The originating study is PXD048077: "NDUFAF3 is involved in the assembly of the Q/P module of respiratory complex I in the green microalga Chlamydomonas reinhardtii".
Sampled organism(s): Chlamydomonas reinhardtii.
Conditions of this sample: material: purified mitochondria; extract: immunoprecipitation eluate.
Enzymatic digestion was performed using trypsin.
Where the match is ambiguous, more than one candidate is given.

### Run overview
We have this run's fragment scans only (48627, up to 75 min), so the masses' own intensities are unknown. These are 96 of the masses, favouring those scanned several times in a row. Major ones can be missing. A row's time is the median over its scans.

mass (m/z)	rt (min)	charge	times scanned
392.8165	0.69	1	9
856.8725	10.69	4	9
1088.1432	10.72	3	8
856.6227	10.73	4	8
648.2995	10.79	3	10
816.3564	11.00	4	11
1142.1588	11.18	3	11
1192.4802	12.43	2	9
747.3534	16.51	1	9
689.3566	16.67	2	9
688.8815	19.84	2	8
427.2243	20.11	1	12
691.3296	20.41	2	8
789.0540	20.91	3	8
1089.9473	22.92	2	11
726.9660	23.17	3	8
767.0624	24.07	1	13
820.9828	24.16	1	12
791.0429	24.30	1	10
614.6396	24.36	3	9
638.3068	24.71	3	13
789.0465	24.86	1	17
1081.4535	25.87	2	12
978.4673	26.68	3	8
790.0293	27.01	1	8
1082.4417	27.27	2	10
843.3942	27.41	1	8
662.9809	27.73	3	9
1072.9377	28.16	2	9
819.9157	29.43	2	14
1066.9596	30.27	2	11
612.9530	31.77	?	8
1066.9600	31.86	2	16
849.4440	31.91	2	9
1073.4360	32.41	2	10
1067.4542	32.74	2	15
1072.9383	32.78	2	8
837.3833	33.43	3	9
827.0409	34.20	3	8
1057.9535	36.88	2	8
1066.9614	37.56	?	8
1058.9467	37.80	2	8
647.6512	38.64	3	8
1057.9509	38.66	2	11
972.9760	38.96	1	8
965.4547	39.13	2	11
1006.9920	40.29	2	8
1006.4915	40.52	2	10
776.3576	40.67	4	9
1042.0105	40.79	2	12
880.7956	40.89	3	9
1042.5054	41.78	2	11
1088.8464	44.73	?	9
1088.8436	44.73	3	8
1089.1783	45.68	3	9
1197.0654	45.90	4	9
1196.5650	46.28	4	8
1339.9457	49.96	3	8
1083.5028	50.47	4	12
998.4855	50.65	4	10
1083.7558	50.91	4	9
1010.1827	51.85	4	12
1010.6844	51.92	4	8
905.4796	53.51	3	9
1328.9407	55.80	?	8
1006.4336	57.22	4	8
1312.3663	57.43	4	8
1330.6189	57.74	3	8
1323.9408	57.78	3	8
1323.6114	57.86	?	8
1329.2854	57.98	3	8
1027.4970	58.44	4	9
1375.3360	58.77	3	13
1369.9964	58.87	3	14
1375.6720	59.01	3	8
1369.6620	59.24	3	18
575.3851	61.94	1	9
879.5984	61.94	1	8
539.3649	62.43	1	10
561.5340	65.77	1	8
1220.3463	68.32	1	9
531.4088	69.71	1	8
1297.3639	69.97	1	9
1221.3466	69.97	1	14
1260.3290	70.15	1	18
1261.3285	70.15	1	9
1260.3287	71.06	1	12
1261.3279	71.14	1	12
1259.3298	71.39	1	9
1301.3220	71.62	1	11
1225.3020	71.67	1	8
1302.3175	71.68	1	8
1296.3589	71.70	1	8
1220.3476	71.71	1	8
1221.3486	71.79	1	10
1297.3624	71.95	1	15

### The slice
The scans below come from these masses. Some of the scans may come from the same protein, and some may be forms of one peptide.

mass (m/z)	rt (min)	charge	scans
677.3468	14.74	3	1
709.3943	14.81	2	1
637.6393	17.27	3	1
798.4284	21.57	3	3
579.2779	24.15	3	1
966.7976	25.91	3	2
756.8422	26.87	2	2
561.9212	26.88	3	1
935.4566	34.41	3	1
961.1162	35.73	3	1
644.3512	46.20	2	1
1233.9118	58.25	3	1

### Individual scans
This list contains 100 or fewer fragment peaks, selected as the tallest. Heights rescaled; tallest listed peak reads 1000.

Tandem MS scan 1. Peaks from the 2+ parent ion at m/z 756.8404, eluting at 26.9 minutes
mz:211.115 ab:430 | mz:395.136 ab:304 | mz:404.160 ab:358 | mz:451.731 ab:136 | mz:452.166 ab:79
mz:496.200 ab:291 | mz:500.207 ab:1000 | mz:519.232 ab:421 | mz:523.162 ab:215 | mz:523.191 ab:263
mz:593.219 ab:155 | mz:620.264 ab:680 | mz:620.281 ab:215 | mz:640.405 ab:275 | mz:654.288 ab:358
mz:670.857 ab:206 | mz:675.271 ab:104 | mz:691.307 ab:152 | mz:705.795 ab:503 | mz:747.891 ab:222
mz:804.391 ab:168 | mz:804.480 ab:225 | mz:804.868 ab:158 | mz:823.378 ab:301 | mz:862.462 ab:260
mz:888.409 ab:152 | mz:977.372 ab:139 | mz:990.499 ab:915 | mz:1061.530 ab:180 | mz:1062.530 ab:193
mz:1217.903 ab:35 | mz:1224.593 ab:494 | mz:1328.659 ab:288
Shortlist:
- GC[Carbamidomethyl]AYASVLATPDC[Carbamidomethyl]K (99%)
Protein: Uncharacterized protein (CHLRE_04g217914v5, A0A2K3DTF4)
Fragment assignments: y9 at 990.50, y5 at 620.26, y11 at 1224.59, y4 at 519.23, y3-H2O at 404.16, internal C[Carbamidomethyl]AY at 395.14, b5 at 523.19, y10 isotope at 1062.53, y10 at 1061.53, y7 at 804.39, y6 at 691.31, b4 at 452.17

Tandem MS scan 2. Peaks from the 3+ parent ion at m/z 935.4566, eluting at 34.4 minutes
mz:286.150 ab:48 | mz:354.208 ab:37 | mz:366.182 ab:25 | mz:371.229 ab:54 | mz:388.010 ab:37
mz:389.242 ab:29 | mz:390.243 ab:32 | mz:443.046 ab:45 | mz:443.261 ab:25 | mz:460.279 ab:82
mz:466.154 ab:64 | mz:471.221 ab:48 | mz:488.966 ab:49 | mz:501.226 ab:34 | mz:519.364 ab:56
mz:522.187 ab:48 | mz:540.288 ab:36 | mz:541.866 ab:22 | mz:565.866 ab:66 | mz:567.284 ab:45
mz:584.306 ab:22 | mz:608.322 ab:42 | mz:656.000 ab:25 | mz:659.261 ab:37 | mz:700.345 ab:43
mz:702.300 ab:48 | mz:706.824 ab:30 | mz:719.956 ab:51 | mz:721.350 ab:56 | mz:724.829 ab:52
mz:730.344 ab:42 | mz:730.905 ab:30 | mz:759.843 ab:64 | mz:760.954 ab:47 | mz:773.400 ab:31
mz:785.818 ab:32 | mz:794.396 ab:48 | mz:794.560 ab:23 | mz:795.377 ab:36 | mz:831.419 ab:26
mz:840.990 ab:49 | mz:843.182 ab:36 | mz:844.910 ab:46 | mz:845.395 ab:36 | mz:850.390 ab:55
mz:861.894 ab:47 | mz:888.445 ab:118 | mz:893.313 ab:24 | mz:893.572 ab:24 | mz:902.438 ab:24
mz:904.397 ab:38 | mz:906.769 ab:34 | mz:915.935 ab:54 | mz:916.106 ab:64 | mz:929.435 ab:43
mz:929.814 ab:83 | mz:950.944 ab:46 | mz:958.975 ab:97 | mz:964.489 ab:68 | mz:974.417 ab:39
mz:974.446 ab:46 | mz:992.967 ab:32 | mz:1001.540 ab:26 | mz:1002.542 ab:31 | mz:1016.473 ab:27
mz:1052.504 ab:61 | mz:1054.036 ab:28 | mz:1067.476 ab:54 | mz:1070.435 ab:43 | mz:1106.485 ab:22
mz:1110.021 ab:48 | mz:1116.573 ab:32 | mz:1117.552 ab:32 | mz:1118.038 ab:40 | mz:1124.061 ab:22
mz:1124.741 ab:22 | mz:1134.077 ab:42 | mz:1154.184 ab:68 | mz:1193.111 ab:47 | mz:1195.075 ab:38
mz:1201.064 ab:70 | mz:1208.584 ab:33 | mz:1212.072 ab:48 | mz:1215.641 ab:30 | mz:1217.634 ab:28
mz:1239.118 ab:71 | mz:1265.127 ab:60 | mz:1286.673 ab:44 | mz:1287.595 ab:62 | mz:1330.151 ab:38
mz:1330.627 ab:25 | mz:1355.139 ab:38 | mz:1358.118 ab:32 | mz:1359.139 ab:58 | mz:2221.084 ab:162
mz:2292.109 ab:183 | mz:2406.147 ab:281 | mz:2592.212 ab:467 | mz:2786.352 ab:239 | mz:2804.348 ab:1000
Shortlist:
- VLDANADYNEIKGDAVDLDANQAIEK (99%)
Protein: Intraflagellar transport protein 144 (IFT144, A9XPA7)
Fragment assignments: y24 at 2592.21, y22 at 2406.15, y21 at 2292.11, y20 at 2221.08, y8 at 888.45, b18^2+ at 958.98, y4 at 460.28, y23^2+ at 1239.12, b14^2+ at 759.84, y24-H2O^2+ at 1287.60, b24^2+ at 1265.13, y14-NH3^2+ at 721.35, y3-H2O at 371.23, internal DYNE at 522.19, b16^2+ at 844.91, b6-NH3 at 567.28, y12 at 1286.67, y11^2+ at 608.32, y22-NH3^2+ at 1195.08, b15^2+ at 795.38, b23^2+ at 1208.58, y10 at 1116.57, y7 at 773.40, y9 isotope at 1002.54, y11 at 1215.64, y3 at 389.24, b19^2+ at 1016.47, y9 at 1001.54, y4-NH3 at 443.26, b17^2+ at 902.44, b6 at 584.31

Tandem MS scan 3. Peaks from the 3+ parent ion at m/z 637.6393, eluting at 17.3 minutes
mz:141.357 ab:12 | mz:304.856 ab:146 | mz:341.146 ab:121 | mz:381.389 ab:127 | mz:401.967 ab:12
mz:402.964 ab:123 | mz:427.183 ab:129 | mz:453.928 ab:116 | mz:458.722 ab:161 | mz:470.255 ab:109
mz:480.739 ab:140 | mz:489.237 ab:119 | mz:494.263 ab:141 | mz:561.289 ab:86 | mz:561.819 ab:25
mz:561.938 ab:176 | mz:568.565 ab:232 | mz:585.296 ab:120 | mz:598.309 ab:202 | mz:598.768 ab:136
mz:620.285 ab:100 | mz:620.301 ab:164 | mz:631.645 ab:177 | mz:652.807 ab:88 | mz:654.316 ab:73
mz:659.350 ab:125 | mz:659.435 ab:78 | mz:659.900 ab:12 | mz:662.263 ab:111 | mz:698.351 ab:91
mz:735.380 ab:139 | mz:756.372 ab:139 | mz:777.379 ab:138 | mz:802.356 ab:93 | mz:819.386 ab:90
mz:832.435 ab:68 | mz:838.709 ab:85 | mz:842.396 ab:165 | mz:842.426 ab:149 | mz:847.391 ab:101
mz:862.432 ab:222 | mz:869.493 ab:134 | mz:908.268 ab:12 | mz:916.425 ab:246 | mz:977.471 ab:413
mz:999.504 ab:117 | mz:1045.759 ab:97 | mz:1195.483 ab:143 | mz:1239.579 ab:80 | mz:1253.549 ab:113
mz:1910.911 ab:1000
Shortlist:
- EVESARPPEPC[Carbamidomethyl]VDAAQR (90%)
Protein: Uncharacterized protein (CHLRE_12g485000v5, A8JHR6)
Fragment assignments: precursor at 1910.91, b9-H2O at 977.47, y8 at 916.43, precursor-H2O^3+ at 631.65, y8^2+ at 458.72, y14^2+ at 777.38, b4-H2O at 427.18, y6 at 659.35, b9-H2O^2+ at 489.24, y11^2+ at 620.29, y7-NH3 at 802.36, y12^2+ at 698.35, y7 at 819.39, y11 at 1239.58, b6-H2O at 654.32

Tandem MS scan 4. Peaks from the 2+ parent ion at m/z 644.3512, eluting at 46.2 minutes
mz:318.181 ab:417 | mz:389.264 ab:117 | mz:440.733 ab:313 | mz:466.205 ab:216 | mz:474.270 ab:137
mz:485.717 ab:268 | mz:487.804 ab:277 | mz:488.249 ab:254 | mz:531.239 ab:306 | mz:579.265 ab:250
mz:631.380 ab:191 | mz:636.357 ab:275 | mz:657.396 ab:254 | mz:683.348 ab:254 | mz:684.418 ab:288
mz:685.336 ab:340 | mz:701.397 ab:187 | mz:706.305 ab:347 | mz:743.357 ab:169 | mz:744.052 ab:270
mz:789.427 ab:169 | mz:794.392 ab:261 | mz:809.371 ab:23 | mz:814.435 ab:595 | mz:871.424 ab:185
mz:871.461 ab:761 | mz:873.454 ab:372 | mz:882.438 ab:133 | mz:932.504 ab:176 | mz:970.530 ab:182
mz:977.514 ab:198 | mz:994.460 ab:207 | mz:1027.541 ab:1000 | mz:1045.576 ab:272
Shortlist:
- LFGVGPDLLGDGK (90%)
Protein: Intraflagellar transport protein 144 (IFT144, A9XPA7)
Fragment assignments: y11 at 1027.54, y9 at 871.46, y8 at 814.44, b3 at 318.18, y10 at 970.53, b5 at 474.27

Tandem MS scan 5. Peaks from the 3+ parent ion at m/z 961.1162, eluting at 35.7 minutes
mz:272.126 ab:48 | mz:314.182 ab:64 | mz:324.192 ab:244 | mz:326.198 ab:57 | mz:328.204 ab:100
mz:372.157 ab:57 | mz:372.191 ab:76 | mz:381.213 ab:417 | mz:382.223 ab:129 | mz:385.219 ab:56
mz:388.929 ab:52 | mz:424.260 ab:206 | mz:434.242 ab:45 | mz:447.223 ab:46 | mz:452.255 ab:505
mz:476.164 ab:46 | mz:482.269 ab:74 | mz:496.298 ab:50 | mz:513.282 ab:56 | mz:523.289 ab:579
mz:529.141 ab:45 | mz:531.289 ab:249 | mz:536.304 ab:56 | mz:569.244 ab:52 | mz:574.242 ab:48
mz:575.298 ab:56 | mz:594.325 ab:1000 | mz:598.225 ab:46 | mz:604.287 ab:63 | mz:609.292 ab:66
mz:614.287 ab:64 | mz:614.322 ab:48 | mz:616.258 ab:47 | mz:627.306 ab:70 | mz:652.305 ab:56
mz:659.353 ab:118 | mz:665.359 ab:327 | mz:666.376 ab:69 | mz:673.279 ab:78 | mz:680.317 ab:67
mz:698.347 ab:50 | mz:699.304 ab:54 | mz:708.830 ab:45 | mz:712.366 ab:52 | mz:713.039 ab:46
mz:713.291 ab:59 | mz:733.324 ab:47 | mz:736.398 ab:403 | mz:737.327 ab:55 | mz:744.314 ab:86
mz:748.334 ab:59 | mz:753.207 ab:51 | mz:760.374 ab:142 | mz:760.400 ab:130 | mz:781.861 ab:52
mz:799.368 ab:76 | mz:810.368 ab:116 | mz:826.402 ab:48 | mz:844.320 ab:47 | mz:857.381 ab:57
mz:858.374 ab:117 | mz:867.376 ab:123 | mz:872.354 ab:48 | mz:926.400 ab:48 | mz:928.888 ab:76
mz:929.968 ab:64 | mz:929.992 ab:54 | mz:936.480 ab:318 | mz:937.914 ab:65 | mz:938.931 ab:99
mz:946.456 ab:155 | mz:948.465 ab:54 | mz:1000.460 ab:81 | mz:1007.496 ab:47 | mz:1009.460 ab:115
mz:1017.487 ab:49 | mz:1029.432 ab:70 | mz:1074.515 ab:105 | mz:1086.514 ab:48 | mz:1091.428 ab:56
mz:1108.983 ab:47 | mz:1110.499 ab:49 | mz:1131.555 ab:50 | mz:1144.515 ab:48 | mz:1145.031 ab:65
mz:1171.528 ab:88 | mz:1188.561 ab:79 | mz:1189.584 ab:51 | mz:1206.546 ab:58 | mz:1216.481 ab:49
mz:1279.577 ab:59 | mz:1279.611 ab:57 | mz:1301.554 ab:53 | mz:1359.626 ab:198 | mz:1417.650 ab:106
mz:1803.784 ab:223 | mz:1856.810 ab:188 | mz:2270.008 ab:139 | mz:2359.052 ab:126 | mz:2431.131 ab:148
Shortlist:
- [Gln->pyro-Glu]-QLVGAAAAAEAAAADGSGGGGGGGGAGETQGQAKQ (99%)
Protein: CL1 (CHLRE_06g278090v5, A0A2K3DNS9)
Fragment assignments: b7 at 594.33, b6 at 523.29, b5 at 452.26, b4 at 381.21, b9 at 736.40, b8 at 665.36, b11 at 936.48, y5 at 531.29, b3 at 324.19, y22 at 1803.78, y16 at 1359.63, y23-H2O at 1856.81, y9 at 946.46, y28-H2O at 2270.01, y7 at 760.40, y29 at 2359.05, y6 at 659.35, y21-NH3^2+ at 858.37, y11 at 1074.52, y13-NH3 at 1171.53, y10-NH3 at 1000.46, y13 at 1188.56, y7-NH3^2+ at 372.19, y16^2+ at 680.32, y23^2+ at 937.91, y14-H2O^2+ at 614.29, y32^2+ at 1279.58, y30-H2O^2+ at 1206.55, internal GQAK at 385.22, y18^2+ at 737.33, y12 at 1131.56, y10 at 1017.49, internal AAE at 272.13, y28^2+ at 1144.52, y27^2+ at 1108.98, b5-H2O at 434.24, y17^2+ at 708.83

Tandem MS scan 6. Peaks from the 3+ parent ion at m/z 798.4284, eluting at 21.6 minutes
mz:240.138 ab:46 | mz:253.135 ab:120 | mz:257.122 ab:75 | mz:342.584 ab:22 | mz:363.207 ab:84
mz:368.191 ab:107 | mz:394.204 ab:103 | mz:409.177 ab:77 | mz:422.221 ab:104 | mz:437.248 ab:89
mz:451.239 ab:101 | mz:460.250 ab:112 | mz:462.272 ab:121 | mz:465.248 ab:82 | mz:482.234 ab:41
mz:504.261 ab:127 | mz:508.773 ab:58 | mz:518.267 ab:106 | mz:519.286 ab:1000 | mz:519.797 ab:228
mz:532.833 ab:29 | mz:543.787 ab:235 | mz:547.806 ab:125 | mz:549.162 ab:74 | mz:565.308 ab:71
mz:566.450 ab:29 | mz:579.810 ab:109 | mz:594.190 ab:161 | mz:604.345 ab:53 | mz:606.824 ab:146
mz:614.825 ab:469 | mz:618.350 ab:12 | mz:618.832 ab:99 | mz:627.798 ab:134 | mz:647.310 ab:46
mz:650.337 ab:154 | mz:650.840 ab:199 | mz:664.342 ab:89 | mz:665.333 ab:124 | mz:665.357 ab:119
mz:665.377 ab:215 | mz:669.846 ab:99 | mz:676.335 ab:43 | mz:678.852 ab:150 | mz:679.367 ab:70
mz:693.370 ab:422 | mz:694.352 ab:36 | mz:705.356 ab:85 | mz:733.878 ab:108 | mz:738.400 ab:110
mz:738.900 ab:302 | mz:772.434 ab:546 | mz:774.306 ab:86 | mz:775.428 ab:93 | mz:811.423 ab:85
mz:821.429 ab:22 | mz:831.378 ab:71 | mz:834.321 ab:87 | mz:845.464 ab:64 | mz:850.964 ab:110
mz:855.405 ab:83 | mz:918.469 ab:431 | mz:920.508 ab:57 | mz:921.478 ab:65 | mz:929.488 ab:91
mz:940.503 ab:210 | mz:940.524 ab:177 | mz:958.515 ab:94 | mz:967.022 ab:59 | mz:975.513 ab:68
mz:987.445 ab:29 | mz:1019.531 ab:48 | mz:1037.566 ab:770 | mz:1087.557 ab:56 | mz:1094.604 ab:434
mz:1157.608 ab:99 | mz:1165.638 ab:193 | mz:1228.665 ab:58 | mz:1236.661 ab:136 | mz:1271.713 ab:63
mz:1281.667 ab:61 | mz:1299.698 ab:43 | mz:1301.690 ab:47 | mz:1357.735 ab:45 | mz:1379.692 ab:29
Shortlist:
- THVVQQPQPAAAAGPPAPAAAVSTR (99%)
Protein: AB hydrolase-1 domain-containing protein (CHLRE_10g451100v5, A0A2K3DB73)
Fragment assignments: y11^2+ at 519.29, y11 at 1037.57, y8 at 772.43, b12^2+ at 614.83, y12 at 1094.60, b8 at 918.47, b6 at 693.37, b10^2+ at 543.79, a6 at 665.38, b13^2+ isotope at 650.84, y13 at 1165.64, y10 at 940.52, b13^2+ at 650.34, b14^2+ at 678.85, y14 at 1236.66, y12^2+ at 547.81, y4 at 462.27, y17^2+ at 738.40, y19^2+ at 850.96, internal QPAA at 368.19, b14-H2O^2+ at 669.85, y14^2+ at 618.83, b11 at 1157.61, b4 at 437.25, b17^2+ at 811.42, internal PQPAA at 465.25, internal QQ at 257.12, b5 at 565.31, b13-H2O at 1281.67, b12 at 1228.67, y6 at 604.35, y22-H2O^2+ at 1019.53, b6-NH3 at 676.34, b13 at 1299.70, internal QQPQ at 482.23

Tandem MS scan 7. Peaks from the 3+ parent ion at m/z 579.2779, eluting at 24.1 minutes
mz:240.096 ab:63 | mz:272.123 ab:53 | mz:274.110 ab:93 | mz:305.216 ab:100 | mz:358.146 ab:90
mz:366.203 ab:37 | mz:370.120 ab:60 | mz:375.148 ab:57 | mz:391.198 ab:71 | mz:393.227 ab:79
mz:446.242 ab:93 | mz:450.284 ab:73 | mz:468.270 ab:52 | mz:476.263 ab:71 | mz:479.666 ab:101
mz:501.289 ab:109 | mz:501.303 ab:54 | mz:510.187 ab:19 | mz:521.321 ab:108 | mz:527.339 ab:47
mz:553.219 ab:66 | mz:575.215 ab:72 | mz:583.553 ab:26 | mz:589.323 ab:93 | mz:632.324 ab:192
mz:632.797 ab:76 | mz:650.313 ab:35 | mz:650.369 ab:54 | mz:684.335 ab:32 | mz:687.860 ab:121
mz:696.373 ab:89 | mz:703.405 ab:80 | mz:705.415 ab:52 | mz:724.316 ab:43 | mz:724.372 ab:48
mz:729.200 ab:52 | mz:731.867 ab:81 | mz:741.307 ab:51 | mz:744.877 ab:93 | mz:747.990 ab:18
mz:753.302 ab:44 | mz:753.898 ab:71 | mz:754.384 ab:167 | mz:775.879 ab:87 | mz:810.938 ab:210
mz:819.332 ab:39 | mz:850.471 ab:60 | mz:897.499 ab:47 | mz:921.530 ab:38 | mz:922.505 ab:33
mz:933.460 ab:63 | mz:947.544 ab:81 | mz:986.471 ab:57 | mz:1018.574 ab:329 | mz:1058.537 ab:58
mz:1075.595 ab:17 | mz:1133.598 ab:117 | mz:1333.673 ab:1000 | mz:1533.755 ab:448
Shortlist:
- SDAEAEDPASIEAFRK (99%)
Protein: Uncharacterized protein (CHLRE_09g407650v5, A0A2K3DFE0)
Fragment assignments: y12 at 1333.67, y14 at 1533.76, y9 at 1018.57, y10 at 1133.60, y4 at 521.32, y13^2+ at 731.87, y3 at 450.28, y7 at 850.47, y5 at 650.37, internal AEA at 272.12, y8 at 921.53

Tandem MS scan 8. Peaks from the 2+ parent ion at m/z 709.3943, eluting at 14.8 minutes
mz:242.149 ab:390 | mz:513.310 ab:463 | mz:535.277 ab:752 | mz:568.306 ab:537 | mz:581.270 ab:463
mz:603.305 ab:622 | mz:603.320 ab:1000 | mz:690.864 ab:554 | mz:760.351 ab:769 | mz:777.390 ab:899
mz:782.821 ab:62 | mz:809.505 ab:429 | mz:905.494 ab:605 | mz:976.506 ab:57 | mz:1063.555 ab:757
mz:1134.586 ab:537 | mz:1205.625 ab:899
Shortlist:
- IVAASAKPVDYQR (99%)
Protein: Intraflagellar transport protein 144 (IFT144, A9XPA7)
Fragment assignments: y11^2+ at 603.32, y6 at 777.39, y11 at 1205.63, y6-NH3 at 760.35, y9 at 1063.56, y7 at 905.49, y10 at 1134.59, b6 at 513.31, y4 at 581.27, internal VAA at 242.15, y8 at 976.51

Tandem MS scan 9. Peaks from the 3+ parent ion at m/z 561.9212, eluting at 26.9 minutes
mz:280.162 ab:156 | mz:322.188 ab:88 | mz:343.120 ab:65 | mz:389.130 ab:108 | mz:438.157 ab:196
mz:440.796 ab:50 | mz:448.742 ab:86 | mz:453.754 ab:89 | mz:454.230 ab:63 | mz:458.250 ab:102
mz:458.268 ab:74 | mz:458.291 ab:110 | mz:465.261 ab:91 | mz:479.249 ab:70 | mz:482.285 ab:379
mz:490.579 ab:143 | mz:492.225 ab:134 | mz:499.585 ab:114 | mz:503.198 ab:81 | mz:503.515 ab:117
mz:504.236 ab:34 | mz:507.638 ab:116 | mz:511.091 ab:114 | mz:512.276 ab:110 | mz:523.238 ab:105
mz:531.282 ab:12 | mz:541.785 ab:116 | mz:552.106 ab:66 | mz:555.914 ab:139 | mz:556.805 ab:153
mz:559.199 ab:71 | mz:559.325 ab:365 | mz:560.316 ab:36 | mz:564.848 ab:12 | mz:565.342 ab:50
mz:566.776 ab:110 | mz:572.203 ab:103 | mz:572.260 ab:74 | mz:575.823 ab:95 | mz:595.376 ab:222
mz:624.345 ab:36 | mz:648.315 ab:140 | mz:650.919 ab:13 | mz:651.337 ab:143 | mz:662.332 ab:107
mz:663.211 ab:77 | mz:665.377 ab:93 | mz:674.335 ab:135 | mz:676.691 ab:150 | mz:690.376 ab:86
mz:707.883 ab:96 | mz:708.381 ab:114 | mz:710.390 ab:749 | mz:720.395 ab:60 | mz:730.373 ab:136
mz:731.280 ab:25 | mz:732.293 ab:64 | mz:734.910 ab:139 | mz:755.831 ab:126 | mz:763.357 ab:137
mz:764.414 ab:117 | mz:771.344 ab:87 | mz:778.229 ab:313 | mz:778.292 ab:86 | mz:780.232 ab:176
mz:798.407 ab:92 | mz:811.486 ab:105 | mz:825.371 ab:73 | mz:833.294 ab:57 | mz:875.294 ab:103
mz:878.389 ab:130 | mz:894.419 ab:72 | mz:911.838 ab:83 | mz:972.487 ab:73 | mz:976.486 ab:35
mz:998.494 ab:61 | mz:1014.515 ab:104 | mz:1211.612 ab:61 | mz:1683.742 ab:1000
Shortlist:
- C[Carbamidomethyl]PMC[Carbamidomethyl]NDPVDLAHVR (99%)
Protein: Intraflagellar transport protein 144 (IFT144, A9XPA7)
Fragment assignments: precursor at 1683.74, y6 at 710.39, y4 at 482.29, b6 at 778.23, y5 at 595.38, y11^2+ at 648.32, precursor-H2O^3+ at 555.91, b3 at 389.13, b7 at 875.29, y4-NH3 at 465.26, y8^2+ at 453.75, internal LAH at 322.19, b5 at 663.21

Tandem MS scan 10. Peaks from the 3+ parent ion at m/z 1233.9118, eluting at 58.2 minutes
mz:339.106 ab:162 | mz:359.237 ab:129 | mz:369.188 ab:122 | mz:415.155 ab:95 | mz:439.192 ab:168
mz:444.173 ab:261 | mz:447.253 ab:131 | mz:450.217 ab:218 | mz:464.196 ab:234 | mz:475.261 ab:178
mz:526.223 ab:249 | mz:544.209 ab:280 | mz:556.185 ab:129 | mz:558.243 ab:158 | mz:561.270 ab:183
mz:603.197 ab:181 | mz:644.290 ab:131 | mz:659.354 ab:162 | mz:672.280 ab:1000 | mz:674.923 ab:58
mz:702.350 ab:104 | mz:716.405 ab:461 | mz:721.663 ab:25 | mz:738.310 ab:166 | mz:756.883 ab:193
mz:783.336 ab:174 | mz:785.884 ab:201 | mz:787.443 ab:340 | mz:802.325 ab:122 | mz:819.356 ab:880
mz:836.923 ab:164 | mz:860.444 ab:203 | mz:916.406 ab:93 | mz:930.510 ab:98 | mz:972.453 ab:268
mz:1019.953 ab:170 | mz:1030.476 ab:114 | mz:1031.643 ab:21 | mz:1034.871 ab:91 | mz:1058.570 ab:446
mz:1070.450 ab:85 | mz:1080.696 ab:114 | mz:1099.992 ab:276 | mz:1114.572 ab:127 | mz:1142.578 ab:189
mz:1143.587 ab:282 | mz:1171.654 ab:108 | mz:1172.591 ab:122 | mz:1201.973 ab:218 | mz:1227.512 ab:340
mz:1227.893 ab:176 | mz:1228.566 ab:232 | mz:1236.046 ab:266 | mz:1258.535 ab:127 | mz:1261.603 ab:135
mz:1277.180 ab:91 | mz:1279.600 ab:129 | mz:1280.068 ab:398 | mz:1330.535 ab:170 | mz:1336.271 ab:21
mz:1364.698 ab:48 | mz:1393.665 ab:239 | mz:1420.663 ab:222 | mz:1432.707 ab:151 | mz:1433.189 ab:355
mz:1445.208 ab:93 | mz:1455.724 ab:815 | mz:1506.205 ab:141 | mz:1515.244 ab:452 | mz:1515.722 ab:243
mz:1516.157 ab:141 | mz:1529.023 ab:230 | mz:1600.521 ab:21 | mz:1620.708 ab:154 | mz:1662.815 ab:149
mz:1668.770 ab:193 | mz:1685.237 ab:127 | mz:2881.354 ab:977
Shortlist:
- NAEEEVFPLLSDWLDEQDGGPADNEAAAAAVAASAR (90%)
Protein: AB hydrolase-1 domain-containing protein (CHLRE_10g451100v5, A0A2K3DB73)
Fragment assignments: b6 at 672.28, y29 at 2881.35, b7 at 819.36, y16 at 1455.72, y8 at 716.41, y12 at 1058.57, y9 at 787.44, y25^2+ at 1236.05, b4 at 444.17, y17^2+ at 756.88, b10 at 1142.58, y5 at 475.26, precursor-H2O^3+ at 1227.89, y22-H2O^2+ at 1019.95, y30-NH3^2+ at 1506.21, a6 at 644.29, b5-NH3 at 556.19, a10 at 1114.57, b7-NH3 at 802.33, y13 at 1172.59, b8 at 916.41

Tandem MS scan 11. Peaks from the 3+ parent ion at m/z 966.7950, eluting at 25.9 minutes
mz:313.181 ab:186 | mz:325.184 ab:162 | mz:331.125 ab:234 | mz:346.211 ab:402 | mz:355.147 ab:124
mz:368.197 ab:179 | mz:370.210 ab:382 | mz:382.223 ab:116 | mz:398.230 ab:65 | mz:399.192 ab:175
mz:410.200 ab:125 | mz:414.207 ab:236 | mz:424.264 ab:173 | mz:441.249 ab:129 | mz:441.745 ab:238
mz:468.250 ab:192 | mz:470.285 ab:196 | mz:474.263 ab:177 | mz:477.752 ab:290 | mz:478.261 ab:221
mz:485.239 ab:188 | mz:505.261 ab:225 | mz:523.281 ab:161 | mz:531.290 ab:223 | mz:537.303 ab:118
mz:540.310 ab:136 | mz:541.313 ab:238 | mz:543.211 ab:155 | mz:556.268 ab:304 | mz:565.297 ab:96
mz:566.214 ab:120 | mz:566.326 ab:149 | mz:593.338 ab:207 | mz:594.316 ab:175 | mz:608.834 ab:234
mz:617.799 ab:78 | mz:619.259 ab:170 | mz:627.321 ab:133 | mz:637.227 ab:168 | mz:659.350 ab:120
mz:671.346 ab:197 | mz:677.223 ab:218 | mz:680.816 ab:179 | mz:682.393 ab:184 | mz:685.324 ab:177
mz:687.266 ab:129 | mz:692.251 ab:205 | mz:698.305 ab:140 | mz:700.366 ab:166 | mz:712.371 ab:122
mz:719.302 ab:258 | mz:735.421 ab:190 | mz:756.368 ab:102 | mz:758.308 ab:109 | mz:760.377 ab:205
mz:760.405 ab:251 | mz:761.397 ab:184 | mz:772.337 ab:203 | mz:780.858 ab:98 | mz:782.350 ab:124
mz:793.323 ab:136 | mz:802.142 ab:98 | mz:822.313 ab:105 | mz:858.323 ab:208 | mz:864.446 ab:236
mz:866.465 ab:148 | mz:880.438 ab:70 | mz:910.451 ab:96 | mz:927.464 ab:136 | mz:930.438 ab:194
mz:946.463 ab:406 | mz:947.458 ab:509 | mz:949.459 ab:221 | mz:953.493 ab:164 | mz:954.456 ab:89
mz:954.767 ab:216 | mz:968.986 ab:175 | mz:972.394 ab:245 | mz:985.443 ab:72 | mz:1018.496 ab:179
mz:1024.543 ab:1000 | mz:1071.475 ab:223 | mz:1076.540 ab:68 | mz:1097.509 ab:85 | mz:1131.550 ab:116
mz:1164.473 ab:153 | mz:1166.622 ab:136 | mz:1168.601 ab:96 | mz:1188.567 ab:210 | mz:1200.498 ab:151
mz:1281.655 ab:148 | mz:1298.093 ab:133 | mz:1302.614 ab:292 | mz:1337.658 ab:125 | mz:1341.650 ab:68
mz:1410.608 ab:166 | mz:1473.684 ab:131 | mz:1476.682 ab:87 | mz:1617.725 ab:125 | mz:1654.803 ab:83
Relative to scan 5, the neutral mass is about 17.04 Da heavier. The peaks in common include scan 5's y5, y6, y7, y9, y12 and y13. Moved by the same mass: that scan's b8 to 682.39.
Shortlist:
- QLVGAAAAAEAAAADGSGGGGGGGGAGETQGQAKQ (99%)
Protein: CL1 (CHLRE_06g278090v5, A0A2K3DNS9)
Fragment assignments: b12 at 1024.54, y9 at 946.46, y3 at 346.21, y15 at 1302.61, y7 at 760.41, b10-H2O at 864.45, internal ADGS at 331.13, y5 at 531.29, y13 at 1188.57, b7-H2O at 593.34, y19-NH3^2+ at 772.34, b9-H2O at 735.42, b8 at 682.39, y4 at 474.26, b7-NH3 at 594.32, b11 at 953.49, b6-NH3 at 523.28, b15 at 1281.66, b6 at 540.31, b14 at 1166.62, y18 at 1473.68, y20 at 1617.73, y6 at 659.35, y12 at 1131.55, y19^2+ at 780.86

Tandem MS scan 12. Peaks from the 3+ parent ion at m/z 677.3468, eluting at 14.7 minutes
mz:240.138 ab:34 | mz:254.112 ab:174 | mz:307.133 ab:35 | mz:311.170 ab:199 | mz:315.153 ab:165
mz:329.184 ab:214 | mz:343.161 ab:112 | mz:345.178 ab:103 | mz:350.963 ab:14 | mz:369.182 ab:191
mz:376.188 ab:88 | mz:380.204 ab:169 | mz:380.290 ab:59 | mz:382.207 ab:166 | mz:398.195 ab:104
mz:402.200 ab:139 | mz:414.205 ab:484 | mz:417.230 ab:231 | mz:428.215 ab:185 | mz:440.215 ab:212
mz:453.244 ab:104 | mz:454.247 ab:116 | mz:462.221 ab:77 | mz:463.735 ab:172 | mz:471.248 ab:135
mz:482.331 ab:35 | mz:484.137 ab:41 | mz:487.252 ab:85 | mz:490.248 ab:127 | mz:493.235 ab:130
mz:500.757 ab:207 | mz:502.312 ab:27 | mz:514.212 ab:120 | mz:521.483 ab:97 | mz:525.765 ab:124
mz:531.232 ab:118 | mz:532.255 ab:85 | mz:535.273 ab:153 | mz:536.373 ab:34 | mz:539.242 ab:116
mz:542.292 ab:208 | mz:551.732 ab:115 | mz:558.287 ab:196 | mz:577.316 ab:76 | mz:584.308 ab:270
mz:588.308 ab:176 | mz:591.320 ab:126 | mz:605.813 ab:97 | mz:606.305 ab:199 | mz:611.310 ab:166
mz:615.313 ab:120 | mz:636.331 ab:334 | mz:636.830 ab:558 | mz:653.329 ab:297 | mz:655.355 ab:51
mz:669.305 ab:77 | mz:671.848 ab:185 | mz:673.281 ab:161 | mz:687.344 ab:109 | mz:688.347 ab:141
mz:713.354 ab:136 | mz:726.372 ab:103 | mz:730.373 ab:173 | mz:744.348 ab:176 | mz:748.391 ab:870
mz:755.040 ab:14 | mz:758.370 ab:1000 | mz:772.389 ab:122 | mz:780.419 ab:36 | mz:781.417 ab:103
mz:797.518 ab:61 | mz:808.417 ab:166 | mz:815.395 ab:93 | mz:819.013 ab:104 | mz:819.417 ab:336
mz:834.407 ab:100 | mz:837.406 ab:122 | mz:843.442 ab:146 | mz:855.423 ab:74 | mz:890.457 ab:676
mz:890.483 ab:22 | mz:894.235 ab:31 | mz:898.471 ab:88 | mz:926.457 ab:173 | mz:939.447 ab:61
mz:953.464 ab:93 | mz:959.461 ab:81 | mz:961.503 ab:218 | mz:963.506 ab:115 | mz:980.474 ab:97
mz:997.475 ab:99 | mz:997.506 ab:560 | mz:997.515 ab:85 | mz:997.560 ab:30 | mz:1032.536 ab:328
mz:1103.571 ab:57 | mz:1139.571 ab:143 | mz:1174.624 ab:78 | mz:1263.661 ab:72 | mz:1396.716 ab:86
Shortlist:
- VAAAAEAAEAAAAAEVEEEKK at M+1 (30%)
- anything else (70%)
Protein: phytol kinase (CHLRE_15g639050v5, A0A2K3CWR3), if the peptide is right
Fragment assignments: y7 at 890.46, b12 at 997.51, y9 at 1032.54, b7 at 584.31, y8 at 961.50, b11 at 926.46, b14 at 1139.57, b10-H2O at 837.41, a11 at 898.47, y11 at 1174.62, b10 at 855.42, y10 at 1103.57, b8 at 655.36

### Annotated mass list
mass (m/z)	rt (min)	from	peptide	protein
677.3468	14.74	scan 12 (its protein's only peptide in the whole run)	VAAAAEAAEAAAAAEVEEEKK at M+1 (only a guess)	phytol kinase (A0A2K3CWR3), if the peptide is right (rests on one peptide)
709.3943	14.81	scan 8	IVAASAKPVDYQR	IFT144
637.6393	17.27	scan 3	EVESARPPEPC[Carbamidomethyl]VDAAQR	Uncharacterized protein (A8JHR6)
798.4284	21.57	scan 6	THVVQQPQPAAAAGPPAPAAAVSTR	AB hydrolase-1 domain-containing protein (A0A2K3DB73)
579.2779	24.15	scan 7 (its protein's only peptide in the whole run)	SDAEAEDPASIEAFRK	Uncharacterized protein (A0A2K3DFE0) (rests on one peptide)
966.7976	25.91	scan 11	QLVGAAAAAEAAAADGSGGGGGGGGAGETQGQAKQ	CL1 (A0A2K3DNS9)
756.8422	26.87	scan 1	GC[Carbamidomethyl]AYASVLATPDC[Carbamidomethyl]K	Uncharacterized protein (A0A2K3DTF4)
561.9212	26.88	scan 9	C[Carbamidomethyl]PMC[Carbamidomethyl]NDPVDLAHVR	IFT144
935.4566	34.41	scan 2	VLDANADYNEIKGDAVDLDANQAIEK	IFT144
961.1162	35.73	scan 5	[Gln->pyro-Glu]-QLVGAAAAAEAAAADGSGGGGGGGGAGETQGQAKQ	CL1 (A0A2K3DNS9)
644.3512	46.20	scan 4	LFGVGPDLLGDGK	IFT144
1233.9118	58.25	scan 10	NAEEEVFPLLSDWLDEQDGGPADNEAAAAAVAASAR	AB hydrolase-1 domain-containing protein (A0A2K3DB73)

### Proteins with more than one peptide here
- Scans 2, 4, 8 and 9: 4 peptides of Intraflagellar transport protein 144 (IFT144, A9XPA7). These scans cover residues 4-16, 312-337, 1017-1029 and 1329-1342 of its 1367 residues.
- Scans 6 and 10: 2 peptides of AB hydrolase-1 domain-containing protein (CHLRE_10g451100v5, A0A2K3DB73). These scans cover residues 96-120 and 458-493 of its 629 residues.